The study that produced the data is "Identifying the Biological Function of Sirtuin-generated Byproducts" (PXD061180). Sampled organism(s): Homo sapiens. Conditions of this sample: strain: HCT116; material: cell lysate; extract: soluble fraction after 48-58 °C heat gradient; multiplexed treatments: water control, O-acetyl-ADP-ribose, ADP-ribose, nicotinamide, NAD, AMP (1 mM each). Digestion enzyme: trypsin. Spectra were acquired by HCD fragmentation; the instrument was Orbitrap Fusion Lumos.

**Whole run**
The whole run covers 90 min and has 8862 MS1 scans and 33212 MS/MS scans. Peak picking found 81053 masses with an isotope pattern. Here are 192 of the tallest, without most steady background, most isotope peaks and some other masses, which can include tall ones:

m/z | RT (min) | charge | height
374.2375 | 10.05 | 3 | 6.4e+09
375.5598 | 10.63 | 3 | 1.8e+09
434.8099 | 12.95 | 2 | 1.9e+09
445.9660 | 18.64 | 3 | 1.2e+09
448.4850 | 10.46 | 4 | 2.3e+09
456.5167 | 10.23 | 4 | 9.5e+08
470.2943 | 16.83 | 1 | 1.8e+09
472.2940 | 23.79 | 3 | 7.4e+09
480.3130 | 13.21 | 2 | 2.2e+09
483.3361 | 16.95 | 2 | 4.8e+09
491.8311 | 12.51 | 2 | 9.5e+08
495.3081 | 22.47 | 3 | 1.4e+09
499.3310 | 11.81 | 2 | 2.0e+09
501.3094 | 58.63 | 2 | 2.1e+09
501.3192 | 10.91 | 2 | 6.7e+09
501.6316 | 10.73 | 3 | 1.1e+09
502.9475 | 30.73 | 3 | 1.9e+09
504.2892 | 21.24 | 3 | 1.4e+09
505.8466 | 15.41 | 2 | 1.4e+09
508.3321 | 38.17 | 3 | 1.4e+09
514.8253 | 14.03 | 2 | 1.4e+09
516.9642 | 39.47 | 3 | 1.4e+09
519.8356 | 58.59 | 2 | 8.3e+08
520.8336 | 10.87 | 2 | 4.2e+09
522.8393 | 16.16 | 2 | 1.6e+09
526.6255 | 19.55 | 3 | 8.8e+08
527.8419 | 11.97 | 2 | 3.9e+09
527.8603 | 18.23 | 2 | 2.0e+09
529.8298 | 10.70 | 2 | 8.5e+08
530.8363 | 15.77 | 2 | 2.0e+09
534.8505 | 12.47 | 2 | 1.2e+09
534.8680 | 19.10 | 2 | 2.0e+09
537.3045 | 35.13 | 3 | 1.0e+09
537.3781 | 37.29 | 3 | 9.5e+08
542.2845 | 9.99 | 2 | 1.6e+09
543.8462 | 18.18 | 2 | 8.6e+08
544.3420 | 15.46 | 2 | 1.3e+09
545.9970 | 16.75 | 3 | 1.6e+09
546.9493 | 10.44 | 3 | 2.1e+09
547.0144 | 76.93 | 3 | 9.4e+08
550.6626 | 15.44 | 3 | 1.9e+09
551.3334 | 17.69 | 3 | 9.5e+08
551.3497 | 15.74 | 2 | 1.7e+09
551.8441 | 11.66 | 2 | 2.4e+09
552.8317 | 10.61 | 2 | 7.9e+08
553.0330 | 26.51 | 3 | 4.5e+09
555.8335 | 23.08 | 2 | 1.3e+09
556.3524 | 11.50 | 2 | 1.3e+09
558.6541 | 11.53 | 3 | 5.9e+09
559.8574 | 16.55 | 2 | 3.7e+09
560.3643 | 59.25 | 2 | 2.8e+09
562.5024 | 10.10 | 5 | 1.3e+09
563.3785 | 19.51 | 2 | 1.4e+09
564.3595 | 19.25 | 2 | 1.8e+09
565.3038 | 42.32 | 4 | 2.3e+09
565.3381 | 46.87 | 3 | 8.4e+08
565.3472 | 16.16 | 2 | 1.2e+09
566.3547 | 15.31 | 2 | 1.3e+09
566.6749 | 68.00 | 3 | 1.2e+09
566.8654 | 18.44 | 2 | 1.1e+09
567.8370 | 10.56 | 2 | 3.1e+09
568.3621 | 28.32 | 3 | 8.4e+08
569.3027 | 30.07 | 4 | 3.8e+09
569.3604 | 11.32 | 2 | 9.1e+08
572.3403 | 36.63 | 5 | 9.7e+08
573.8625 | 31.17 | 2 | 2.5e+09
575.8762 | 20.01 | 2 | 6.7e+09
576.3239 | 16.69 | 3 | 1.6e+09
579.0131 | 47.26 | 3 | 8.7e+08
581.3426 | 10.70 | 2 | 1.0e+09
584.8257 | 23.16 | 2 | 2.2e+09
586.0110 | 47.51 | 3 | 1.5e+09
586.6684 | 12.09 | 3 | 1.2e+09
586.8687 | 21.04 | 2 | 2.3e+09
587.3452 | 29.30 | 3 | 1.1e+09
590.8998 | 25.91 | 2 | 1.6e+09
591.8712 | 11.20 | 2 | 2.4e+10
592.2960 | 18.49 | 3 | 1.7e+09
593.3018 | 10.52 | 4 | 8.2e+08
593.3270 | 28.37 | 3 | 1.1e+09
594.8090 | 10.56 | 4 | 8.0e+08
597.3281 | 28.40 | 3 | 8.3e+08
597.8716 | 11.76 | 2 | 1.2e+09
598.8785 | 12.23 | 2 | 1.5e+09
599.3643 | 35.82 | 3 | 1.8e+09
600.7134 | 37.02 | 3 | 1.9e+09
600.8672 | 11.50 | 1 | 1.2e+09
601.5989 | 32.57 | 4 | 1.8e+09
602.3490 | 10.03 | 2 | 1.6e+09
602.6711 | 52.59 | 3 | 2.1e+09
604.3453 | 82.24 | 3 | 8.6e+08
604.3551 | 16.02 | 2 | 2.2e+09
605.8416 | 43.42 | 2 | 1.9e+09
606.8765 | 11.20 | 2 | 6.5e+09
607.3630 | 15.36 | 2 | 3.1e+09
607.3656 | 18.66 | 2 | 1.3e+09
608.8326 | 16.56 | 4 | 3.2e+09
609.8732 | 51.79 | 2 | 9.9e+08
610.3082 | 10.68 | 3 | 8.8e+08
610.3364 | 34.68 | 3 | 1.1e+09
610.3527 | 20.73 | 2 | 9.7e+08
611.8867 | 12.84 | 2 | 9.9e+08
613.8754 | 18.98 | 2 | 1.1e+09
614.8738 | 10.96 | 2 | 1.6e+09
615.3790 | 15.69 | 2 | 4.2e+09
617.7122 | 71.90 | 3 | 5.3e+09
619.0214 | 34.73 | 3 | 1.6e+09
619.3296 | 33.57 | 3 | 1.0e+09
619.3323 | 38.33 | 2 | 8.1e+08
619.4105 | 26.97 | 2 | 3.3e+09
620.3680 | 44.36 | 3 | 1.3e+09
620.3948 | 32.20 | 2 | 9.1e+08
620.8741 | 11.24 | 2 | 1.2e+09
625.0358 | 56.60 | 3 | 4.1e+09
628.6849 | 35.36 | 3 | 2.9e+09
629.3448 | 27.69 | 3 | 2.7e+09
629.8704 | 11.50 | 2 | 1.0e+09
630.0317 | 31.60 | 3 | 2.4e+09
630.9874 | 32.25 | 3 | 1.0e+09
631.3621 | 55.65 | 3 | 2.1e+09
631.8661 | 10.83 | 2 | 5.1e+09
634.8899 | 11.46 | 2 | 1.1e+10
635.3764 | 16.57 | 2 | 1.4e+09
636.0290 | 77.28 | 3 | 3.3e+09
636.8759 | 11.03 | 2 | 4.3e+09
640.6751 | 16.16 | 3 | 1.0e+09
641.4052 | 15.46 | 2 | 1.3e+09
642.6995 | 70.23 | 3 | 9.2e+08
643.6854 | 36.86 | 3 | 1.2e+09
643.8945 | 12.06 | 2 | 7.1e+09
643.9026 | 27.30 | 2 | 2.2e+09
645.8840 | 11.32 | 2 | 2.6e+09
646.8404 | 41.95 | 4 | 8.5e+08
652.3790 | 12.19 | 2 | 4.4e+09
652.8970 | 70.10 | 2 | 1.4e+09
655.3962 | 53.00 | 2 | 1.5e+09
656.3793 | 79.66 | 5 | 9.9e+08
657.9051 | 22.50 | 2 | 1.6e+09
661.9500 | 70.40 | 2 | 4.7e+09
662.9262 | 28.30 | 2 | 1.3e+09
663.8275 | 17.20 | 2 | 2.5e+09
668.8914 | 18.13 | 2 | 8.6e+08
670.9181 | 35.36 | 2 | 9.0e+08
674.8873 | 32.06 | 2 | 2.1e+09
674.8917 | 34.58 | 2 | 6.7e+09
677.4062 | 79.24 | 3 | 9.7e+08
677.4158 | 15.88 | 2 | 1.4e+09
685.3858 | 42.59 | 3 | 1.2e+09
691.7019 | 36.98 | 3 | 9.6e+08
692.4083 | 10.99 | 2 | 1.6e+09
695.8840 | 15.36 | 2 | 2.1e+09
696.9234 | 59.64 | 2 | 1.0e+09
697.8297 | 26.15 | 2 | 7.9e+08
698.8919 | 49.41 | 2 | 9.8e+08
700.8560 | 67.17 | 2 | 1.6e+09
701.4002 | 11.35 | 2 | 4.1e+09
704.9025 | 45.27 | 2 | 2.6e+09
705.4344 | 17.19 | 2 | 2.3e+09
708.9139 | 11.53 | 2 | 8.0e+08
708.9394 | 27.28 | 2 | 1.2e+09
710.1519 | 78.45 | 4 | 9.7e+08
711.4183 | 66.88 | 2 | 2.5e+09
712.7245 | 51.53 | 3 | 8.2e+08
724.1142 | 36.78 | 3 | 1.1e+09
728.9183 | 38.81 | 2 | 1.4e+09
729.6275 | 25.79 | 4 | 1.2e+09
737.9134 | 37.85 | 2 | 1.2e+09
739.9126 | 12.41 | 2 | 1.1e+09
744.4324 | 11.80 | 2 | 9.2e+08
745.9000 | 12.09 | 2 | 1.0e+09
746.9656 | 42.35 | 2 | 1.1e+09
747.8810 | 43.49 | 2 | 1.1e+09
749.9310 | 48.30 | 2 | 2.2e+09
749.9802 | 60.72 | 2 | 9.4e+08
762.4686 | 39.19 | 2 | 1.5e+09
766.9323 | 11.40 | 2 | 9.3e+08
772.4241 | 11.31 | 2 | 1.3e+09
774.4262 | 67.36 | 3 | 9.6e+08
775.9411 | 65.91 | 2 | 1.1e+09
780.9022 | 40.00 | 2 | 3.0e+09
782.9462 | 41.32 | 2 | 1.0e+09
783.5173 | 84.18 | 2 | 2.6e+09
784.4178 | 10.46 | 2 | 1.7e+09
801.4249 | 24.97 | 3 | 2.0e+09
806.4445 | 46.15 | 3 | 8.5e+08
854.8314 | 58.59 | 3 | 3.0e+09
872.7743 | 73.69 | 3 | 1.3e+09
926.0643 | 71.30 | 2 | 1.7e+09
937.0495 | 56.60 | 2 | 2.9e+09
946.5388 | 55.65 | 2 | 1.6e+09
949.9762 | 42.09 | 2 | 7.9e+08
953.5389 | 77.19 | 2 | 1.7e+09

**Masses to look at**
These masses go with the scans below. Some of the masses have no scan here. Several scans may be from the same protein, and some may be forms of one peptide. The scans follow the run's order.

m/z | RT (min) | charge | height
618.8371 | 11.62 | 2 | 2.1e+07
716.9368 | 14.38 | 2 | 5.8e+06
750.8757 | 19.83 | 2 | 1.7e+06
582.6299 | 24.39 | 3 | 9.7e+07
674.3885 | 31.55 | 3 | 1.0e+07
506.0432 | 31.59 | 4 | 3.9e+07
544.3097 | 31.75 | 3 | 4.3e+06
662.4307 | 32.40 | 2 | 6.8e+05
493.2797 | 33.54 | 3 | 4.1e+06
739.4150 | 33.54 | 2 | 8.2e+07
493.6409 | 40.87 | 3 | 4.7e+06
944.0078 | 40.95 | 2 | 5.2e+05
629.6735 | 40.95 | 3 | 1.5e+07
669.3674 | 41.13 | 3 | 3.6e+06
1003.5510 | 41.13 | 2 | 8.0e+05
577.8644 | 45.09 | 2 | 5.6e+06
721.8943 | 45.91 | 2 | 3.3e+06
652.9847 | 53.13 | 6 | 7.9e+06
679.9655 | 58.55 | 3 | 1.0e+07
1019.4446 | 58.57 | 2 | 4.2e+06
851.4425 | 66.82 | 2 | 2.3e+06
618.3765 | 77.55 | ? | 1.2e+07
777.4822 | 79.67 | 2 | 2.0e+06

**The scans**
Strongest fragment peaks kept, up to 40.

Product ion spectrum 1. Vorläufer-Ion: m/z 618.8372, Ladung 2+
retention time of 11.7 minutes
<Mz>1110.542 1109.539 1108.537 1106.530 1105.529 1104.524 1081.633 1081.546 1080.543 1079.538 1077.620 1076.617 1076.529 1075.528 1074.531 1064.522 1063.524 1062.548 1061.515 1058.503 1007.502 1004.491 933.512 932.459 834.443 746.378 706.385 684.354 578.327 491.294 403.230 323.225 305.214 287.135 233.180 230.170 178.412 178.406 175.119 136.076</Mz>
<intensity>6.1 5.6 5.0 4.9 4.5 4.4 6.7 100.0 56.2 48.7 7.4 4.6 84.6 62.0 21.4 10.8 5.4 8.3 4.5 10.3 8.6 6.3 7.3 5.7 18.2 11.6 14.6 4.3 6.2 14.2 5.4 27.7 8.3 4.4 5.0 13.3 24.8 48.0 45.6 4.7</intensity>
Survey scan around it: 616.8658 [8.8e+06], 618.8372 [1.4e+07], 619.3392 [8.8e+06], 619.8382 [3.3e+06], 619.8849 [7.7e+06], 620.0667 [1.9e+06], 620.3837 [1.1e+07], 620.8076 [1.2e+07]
Suggested sequence: (+304.21)-WSQQVER
Match probability: 0.99
Annotation: 175.119: y1 | 287.135: y2-NH3 | 305.214: intact tag | 403.230: y3 | 491.294: b1 | 578.327: b2 | 706.385: b3 | 746.378: y6 | 834.443: b4 | 933.512: b5 | 1062.548: b6

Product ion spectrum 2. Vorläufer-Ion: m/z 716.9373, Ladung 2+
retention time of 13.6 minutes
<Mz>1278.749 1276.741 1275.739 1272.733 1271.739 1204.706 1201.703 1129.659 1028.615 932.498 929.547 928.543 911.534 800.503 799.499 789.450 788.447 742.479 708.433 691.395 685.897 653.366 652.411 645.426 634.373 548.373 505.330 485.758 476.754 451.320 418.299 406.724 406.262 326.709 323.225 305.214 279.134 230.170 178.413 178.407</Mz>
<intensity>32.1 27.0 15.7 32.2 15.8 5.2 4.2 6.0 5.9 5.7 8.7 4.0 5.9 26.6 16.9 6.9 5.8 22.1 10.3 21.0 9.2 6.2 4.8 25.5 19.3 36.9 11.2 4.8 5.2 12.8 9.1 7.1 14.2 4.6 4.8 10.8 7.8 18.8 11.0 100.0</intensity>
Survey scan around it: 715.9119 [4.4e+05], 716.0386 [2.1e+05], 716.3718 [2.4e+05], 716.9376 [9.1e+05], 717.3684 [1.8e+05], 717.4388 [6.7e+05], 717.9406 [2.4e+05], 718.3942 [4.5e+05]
Suggested sequence: (+304.21)-TVEGPPPK(+304.21)
Match probability: 0.99
Annotation: 305.214: intact tag | 406.262: b1 | 451.320: y1 | 505.330: b2 | 548.373: y2 | 634.373: b3 | 645.426: y3 | 691.395: b4 | 742.479: y4 | 788.447: b5 | 799.499: y5 | 928.543: y6

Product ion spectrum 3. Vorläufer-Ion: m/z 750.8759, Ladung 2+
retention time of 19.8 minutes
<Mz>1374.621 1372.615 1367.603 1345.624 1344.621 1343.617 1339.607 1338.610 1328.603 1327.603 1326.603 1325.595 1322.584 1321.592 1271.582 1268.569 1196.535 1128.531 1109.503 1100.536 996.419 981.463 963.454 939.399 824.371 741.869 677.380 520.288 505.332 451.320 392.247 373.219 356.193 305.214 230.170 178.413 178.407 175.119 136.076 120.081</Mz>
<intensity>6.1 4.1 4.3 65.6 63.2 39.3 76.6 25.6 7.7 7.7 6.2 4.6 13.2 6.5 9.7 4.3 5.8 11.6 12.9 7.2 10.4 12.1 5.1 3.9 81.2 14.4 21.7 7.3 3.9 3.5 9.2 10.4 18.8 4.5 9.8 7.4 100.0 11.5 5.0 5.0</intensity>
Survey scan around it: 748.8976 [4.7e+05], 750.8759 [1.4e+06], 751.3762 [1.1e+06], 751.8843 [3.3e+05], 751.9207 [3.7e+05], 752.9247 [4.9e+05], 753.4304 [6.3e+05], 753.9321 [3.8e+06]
Suggested sequence: (+304.21)-SLGDGC(+57.02)SFPTR
Match probability: 0.99
Annotation: 120.081: imm(F) | 175.119: y1 | 305.214: intact tag | 356.193: y3-NH3 | 373.219: y3 | 392.247: b1 | 505.332: b2 | 520.288: y4 | 677.380: b4 | 741.869: prec-H2O++ | 824.371: y7 | 939.399: y8 | 963.454: b7-H2O | 981.463: b7 | 996.419: y9 | 1100.536: a8 | 1109.503: y10 | 1128.531: b8

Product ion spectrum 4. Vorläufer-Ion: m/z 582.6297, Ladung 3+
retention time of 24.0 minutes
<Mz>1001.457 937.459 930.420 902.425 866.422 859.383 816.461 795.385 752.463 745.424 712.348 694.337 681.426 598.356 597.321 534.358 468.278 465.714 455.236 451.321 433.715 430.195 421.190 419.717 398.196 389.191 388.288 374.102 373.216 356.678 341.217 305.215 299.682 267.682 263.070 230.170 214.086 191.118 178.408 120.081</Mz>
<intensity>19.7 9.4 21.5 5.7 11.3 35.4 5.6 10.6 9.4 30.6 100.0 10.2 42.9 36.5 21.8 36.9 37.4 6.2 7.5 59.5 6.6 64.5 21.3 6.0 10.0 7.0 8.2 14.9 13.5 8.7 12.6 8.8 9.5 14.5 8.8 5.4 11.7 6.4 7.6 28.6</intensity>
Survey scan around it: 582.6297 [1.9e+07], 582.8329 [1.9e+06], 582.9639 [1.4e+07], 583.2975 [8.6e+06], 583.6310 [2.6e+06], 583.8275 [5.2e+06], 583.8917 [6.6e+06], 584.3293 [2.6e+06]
Suggested sequence: (+304.21)-YEDM(+15.99)AAFM(+15.99)K(+304.21)
Match probability: 0.99
Annotation: 120.081: imm(F) | 263.070: DM(+15.99) internal | 267.682: y2-CH4SO++ | 299.682: y2++ | 305.215: intact tag | 341.217: y3-CH4SO++ | 373.216: y3++ | 451.321: y1 | 468.278: b1 | 534.358: y2-CH4SO | 597.321: b2 | 598.356: y2 | 681.426: y3-CH4SO | 694.337: b3-H2O | 712.348: b3 | 745.424: y3 | 752.463: y4-CH4SO | 795.385: b4-CH4SO | 816.461: y4 | 859.383: b4 | 866.422: b5-CH4SO | 902.425: a5 | 930.420: b5 | 937.459: b6-CH4SO | 1001.457: b6

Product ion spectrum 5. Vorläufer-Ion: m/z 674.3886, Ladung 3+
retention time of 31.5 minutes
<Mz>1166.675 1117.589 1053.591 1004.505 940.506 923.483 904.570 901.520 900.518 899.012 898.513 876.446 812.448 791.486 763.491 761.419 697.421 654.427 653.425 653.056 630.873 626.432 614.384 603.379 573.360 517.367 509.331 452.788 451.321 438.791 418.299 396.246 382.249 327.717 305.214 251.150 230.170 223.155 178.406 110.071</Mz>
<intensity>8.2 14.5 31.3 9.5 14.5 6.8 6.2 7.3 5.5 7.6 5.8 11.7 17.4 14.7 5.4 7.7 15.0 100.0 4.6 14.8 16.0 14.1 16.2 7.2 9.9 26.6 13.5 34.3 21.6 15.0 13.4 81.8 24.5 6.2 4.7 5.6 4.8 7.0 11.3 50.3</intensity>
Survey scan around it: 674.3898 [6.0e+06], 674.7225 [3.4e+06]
Suggested sequence: (+304.21)-LVHHILQDM(+15.99)YK(+304.21)
Match probability: 0.99
Annotation: 110.071: imm(H) | 223.155: HI-CO internal | 251.150: HI internal | 305.214: intact tag | 327.717: b3++ | 396.246: b4++ | 418.299: b1 | 451.321: y1 | 452.788: b5++ | 509.331: b6++ | 517.367: b2 | 573.360: b7++ | 614.384: y2 | 626.432: a3 | 630.873: b8++ | 653.056: prec-CH4SO+++ | 654.427: b3 | 697.421: y3-CH4SO | 761.419: y3 | 763.491: a4 | 791.486: b4 | 812.448: y4-CH4SO | 876.446: y4 | 904.570: b5 | 940.506: y5-CH4SO | 1004.505: y5 | 1053.591: y6-CH4SO | 1117.589: y6 | 1166.675: y7-CH4SO

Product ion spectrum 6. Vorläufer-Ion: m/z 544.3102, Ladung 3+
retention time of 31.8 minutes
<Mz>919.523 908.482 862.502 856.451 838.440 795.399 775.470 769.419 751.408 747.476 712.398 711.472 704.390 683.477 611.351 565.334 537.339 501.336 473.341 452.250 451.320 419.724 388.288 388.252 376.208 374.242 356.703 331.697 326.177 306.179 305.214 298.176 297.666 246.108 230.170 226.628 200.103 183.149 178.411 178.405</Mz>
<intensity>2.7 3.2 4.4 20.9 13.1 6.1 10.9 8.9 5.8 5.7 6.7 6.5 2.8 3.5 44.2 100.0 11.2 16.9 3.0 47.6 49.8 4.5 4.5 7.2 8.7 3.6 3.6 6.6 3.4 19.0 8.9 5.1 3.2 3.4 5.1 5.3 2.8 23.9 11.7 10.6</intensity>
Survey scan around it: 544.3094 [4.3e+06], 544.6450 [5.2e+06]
Suggested sequence: (+304.21)-M(+15.99)LPISGTC(+57.02)K(+304.21)
Match probability: 0.99
Annotation: 246.108: SGT internal | 297.666: y2-NH3++ | 298.176: PIS internal | 305.214: intact tag | 306.179: y2++ | 356.703: y3++ | 376.208: y4-H2O++ | 419.724: y5-H2O++ | 451.320: y1 | 452.250: b1 | 501.336: b2-CH4SO | 537.339: a2 | 565.334: b2 | 611.351: y2 | 711.472: b4-CH4SO | 712.398: y3 | 747.476: a4 | 751.408: y4-H2O | 769.419: y4 | 775.470: b4 | 838.440: y5-H2O | 856.451: y5 | 862.502: b5 | 919.523: b6

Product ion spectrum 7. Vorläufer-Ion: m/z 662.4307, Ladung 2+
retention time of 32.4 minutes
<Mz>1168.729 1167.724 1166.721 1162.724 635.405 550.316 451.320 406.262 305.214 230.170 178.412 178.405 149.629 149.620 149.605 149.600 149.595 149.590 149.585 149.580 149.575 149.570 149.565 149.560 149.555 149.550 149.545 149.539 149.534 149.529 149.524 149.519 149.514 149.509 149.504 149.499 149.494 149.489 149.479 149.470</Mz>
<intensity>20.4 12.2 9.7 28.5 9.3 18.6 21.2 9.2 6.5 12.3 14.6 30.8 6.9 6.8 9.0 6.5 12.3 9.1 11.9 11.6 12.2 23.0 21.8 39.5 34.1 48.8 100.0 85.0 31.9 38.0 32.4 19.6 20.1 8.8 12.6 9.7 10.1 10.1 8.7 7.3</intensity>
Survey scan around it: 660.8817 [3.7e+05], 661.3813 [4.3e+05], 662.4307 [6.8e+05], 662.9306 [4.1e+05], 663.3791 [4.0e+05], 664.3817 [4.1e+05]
Suggested sequence: (+304.21)-TGSIPLK(+304.21)
Match probability: 0.30
Annotation: 305.214: intact tag | 406.262: b1 | 451.320: y1 | 550.316: b3

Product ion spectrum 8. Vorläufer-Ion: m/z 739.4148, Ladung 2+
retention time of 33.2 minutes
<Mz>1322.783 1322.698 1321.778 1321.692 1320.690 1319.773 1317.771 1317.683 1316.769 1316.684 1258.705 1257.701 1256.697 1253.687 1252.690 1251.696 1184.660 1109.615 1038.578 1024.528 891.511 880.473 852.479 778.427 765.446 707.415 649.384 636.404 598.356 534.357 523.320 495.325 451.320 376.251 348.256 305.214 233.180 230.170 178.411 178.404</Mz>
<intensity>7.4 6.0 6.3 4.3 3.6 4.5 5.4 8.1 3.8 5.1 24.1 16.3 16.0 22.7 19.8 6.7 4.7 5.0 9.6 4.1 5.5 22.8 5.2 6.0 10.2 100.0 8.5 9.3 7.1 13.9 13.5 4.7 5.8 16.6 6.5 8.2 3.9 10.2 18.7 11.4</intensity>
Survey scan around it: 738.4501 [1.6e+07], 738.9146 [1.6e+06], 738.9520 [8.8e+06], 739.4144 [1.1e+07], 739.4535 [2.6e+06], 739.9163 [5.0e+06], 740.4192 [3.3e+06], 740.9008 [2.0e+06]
Suggested sequence: (+304.21)-AFLEDM(+15.99)K(+304.21)
Match probability: 0.99
Annotation: 305.214: intact tag | 348.256: a1 | 376.251: b1 | 451.320: y1 | 495.325: a2 | 523.320: b2 | 534.357: y2-CH4SO | 598.356: y2 | 636.404: b3 | 649.384: y3-CH4SO | 707.415: prec-CH4SO++ | 765.446: b4 | 778.427: y4-CH4SO | 852.479: a5 | 880.473: b5 | 891.511: y5-CH4SO | 1038.578: y6-CH4SO

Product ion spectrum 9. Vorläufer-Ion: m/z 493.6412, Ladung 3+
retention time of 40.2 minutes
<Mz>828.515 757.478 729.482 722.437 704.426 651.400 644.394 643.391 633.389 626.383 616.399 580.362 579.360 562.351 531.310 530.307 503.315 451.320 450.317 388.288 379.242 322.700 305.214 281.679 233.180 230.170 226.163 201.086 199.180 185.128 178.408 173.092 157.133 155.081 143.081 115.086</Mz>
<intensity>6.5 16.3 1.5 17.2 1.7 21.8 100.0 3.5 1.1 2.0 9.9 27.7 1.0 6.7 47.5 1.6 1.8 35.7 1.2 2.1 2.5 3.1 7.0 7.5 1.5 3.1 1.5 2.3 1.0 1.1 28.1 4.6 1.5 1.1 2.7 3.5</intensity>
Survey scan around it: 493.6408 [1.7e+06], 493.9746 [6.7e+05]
Suggested sequence: (+304.21)-PELIAAEK(+304.21)
Match probability: 0.99
Annotation: 115.086: AA-CO internal | 143.081: AA internal | 157.133: IA-CO internal | 173.092: AE-CO internal | 185.128: IA internal | 201.086: AE internal | 226.163: y1++ | 281.679: y2-H2O++ | 305.214: intact tag | 451.320: y1 | 503.315: a2 | 531.310: b2 | 562.351: y2-H2O | 580.362: y2 | 616.399: a3 | 626.383: b3-H2O | 633.389: y3-H2O | 644.394: b3 | 651.400: y3 | 704.426: y4-H2O | 722.437: y4 | 729.482: a4 | 757.478: b4 | 828.515: b5

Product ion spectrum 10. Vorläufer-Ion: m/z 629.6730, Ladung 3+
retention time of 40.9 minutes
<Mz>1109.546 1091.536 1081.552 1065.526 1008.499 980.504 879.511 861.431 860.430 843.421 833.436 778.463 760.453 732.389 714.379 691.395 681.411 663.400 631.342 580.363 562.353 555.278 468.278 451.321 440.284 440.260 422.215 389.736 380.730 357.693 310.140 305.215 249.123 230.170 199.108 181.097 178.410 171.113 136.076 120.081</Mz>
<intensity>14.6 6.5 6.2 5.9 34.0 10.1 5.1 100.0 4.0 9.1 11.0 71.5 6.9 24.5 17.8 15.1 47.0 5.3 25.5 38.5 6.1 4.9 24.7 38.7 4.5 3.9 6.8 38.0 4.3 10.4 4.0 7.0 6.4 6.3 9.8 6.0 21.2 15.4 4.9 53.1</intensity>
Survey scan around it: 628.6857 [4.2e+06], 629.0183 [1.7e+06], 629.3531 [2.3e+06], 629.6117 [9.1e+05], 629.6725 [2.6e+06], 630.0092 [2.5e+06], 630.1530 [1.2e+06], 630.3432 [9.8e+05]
Suggested sequence: (+304.21)-YYTEFTPTEK(+304.21)
Match probability: 0.99
Annotation: 120.081: imm(F) | 136.076: imm(Y) | 171.113: TP-CO internal | 181.097: TP-H2O internal | 199.108: TP internal | 249.123: FT internal | 305.215: intact tag | 380.730: y4-H2O++ | 389.736: y4++ | 440.260: y5++ | 440.284: a1 | 451.321: y1 | 468.278: b1 | 562.353: y2-H2O | 580.363: y2 | 631.342: b2 | 663.400: y3-H2O | 681.411: y3 | 714.379: b3-H2O | 732.389: b3 | 760.453: y4-H2O | 778.463: y4 | 833.436: a4 | 843.421: b4-H2O | 861.431: b4 | 879.511: y5 | 980.504: a5 | 1008.499: b5 | 1081.552: a6 | 1091.536: b6-H2O | 1109.546: b6

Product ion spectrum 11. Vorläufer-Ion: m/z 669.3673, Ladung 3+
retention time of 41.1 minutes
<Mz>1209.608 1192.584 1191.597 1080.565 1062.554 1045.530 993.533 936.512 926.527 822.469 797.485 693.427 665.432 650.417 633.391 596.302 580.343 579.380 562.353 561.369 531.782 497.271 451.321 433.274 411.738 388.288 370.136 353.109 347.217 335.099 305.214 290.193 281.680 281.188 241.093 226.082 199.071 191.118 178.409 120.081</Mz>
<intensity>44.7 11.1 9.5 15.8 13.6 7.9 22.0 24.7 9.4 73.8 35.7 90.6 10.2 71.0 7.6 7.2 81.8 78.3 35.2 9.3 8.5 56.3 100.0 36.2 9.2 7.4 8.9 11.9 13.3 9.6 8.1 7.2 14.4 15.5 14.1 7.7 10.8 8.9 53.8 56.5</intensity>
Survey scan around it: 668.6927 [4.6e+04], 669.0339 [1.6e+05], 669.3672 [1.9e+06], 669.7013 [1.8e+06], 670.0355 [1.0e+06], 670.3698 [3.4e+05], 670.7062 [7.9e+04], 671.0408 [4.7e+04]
Suggested sequence: (+304.21)-QFIENGSEFAQK(+304.21)
Match probability: 0.99
Annotation: 120.081: imm(F) | 281.680: y2-NH3++ | 290.193: y2++ | 305.214: intact tag | 433.274: b1 | 451.321: y1 | 561.369: y2-H2O | 562.353: y2-NH3 | 579.380: y2 | 580.343: b2 | 633.391: y3-NH3 | 650.417: y3 | 665.432: a3 | 693.427: b3 | 797.485: y4 | 822.469: b4 | 926.527: y5 | 936.512: b5 | 993.533: b6 | 1062.554: b7-H2O | 1080.565: b7 | 1191.597: b8-H2O | 1192.584: b8-NH3 | 1209.608: b8

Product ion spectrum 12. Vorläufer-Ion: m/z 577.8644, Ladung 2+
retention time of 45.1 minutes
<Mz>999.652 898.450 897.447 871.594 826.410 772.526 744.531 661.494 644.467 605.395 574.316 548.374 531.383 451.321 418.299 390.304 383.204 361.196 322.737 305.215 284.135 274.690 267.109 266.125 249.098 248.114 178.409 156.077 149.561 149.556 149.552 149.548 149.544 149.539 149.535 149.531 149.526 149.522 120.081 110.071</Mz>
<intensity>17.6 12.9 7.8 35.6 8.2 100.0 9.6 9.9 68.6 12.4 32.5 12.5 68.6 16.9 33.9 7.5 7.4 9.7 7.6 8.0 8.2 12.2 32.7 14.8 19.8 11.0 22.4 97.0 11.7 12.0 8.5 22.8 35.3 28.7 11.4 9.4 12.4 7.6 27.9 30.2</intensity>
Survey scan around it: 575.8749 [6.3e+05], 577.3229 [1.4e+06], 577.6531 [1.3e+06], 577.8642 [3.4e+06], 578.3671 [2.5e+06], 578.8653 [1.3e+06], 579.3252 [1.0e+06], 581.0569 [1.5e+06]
Suggested sequence: (+304.21)-LLLQVQH
Match probability: 0.99
Annotation: 110.071: imm(H) | 156.077: y1 | 266.125: y2-H2O | 267.109: y2-NH3 | 284.135: y2 | 305.215: intact tag | 383.204: y3 | 390.304: a1 | 418.299: b1 | 531.383: b2 | 644.467: b3 | 744.531: a4 | 772.526: b4 | 871.594: b5 | 999.652: b6

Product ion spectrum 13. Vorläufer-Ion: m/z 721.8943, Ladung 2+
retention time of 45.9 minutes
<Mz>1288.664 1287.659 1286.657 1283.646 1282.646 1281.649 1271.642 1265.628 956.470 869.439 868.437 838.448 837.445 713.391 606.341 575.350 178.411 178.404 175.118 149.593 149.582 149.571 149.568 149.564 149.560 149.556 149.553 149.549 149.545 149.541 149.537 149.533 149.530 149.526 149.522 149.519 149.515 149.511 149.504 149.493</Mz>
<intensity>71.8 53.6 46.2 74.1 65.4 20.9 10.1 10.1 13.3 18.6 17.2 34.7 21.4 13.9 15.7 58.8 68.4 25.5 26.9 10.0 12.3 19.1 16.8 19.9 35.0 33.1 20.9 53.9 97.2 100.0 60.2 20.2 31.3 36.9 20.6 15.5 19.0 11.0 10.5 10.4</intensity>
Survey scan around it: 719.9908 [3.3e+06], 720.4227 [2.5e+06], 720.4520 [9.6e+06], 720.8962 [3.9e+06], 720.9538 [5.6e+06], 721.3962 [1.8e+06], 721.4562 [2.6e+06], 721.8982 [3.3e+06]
Suggested sequence: (+304.21)-SVDFDSLTVR
Match probability: 0.90
Annotation: 175.118: y1 | 575.350: y5 | 606.341: b3 | 837.445: y7 | 868.437: b5 | 869.439: b5 M+1

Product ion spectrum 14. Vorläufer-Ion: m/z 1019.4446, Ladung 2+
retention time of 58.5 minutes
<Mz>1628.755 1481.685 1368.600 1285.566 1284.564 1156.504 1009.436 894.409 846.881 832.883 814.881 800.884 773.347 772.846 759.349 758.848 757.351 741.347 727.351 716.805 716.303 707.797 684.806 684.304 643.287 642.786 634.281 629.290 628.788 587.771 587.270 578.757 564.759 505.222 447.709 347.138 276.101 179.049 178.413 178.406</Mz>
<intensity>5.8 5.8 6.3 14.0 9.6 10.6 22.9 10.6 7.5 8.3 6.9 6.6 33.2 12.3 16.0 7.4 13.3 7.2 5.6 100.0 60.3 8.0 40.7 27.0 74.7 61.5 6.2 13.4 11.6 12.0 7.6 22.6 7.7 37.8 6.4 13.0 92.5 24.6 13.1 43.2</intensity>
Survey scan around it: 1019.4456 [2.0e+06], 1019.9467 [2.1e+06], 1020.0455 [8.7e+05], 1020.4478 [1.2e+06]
Suggested sequence: (+304.21)-YC(+57.02)EHDFQM(+15.99)LFAPC(+57.02)
Match probability: 0.99
Annotation: 179.049: y1 | 276.101: y2 | 347.138: y3 | 578.757: b6++ | 642.786: b7++ | 643.287: b7++ M+1 | 707.797: b8-NH3++ | 716.303: b8++ | 716.805: b8++ M+1 | 757.351: b3 | 772.846: b9++ | 894.409: b4 | 1009.436: b5 | 1156.504: b6 | 1284.564: b7 | 1285.566: b7 M+1

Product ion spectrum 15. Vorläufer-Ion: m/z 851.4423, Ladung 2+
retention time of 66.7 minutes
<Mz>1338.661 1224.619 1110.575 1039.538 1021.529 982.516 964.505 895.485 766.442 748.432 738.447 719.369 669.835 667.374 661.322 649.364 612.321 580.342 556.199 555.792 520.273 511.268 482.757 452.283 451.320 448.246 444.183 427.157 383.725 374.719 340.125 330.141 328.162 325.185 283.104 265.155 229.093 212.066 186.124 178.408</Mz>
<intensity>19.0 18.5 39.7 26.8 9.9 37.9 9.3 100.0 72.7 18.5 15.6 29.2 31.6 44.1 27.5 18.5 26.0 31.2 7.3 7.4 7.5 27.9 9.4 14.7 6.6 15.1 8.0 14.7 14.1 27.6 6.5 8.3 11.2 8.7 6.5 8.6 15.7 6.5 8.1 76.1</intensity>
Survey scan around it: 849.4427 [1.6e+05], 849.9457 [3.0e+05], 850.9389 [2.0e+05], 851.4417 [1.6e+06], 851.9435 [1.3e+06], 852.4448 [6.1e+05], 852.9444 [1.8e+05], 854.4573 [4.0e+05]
Suggested sequence: (+304.21)-FQSVESGANNVVF
Match probability: 0.99
Annotation: 229.093: NN internal | 265.155: y2 | 328.162: NNV internal | 330.141: SGAN internal | 452.283: b1 | 580.342: b2 | 649.364: b3-H2O | 667.374: b3 | 738.447: a4 | 748.432: b4-H2O | 766.442: b4 | 895.485: b5 | 964.505: b6-H2O | 982.516: b6 | 1021.529: b7-H2O | 1039.538: b7 | 1110.575: b8 | 1224.619: b9 | 1338.661: b10

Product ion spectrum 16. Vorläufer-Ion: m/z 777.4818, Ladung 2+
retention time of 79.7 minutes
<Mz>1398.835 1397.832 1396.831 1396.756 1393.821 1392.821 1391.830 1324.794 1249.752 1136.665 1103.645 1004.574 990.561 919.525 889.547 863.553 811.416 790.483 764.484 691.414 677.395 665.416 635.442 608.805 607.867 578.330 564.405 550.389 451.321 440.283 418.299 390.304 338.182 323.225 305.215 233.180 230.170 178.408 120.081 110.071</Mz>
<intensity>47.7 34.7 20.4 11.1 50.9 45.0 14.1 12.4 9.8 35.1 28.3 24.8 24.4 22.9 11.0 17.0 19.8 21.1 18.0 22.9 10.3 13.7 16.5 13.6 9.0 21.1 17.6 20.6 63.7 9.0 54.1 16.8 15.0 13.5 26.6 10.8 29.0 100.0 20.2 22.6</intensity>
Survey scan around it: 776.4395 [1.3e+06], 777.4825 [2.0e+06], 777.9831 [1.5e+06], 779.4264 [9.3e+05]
Suggested sequence: (+304.21)-LC(+57.02)IVEALK(+304.21)
Match probability: 0.99
Annotation: 305.215: intact tag | 390.304: a1 | 418.299: b1 | 451.321: y1 | 564.405: y2 | 578.330: b2 | 635.442: y3 | 691.414: b3 | 764.484: y4 | 790.483: b4 | 863.553: y5 | 919.525: b5 | 990.561: b6 | 1103.645: b7 | 1136.665: y7

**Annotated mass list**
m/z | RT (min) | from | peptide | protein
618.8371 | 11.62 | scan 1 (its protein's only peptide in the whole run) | (+304.21)-WSQQVER | TMEM41B (rests on one peptide)
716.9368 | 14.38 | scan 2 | (+304.21)-TVEGPPPK(+304.21) | SNRPB (or a close relative)
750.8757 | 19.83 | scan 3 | (+304.21)-SLGDGC(+57.02)SFPTR | ZDHHC20
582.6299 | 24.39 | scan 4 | (+304.21)-YEDM(+15.99)AAFM(+15.99)K(+304.21) | SFN
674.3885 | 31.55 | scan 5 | (+304.21)-LVHHILQDM(+15.99)YK(+304.21) | THUMPD1
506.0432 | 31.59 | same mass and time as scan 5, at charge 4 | (+304.21)-LVHHILQDM(+15.99)YK(+304.21) | THUMPD1
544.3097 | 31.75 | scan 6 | (+304.21)-M(+15.99)LPISGTC(+57.02)K(+304.21) | THUMPD1
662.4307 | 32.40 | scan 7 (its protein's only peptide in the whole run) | (+304.21)-TGSIPLK(+304.21) (only a guess) | NVL, if the peptide is right (rests on one peptide)
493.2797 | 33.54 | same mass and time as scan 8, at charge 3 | (+304.21)-AFLEDM(+15.99)K(+304.21) | THUMPD1
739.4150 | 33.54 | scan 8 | (+304.21)-AFLEDM(+15.99)K(+304.21) | THUMPD1
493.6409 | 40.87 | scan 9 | (+304.21)-PELIAAEK(+304.21) | CD2AP
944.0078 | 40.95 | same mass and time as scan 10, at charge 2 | (+304.21)-YYTEFTPTEK(+304.21) | B2M
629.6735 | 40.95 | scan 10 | (+304.21)-YYTEFTPTEK(+304.21) | B2M
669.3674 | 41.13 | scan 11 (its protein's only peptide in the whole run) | (+304.21)-QFIENGSEFAQK(+304.21) | LACRT (rests on one peptide)
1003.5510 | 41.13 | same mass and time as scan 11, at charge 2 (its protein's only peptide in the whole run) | (+304.21)-QFIENGSEFAQK(+304.21) | LACRT (rests on one peptide)
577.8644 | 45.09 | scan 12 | (+304.21)-LLLQVQH | SLC25A5 (or a close relative)
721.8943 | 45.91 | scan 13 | (+304.21)-SVDFDSLTVR | CD2AP
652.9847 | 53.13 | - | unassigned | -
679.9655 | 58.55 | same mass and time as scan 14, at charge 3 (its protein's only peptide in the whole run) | (+304.21)-YC(+57.02)EHDFQM(+15.99)LFAPC(+57.02) | LIMS1 (or a close relative) (rests on one peptide)
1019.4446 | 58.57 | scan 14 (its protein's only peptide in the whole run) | (+304.21)-YC(+57.02)EHDFQM(+15.99)LFAPC(+57.02) | LIMS1 (or a close relative) (rests on one peptide)
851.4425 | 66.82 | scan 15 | (+304.21)-FQSVESGANNVVF | THUMPD1
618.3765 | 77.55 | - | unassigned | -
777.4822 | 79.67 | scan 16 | (+304.21)-LC(+57.02)IVEALK(+304.21) | CD2AP

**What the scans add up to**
- Scans 5, 6, 8 and 15: 4 peptides of THUMP domain-containing protein 1 (THUMPD1, Q9NXG2). These scans cover residues 117-129, 140-150 and 162-177 of its 353 residues.
- Scans 9, 13 and 16: 3 peptides of CD2-associated protein (CD2AP, Q9Y5K6). These scans cover residues 352-359, 458-467 and 594-601 of its 639 residues.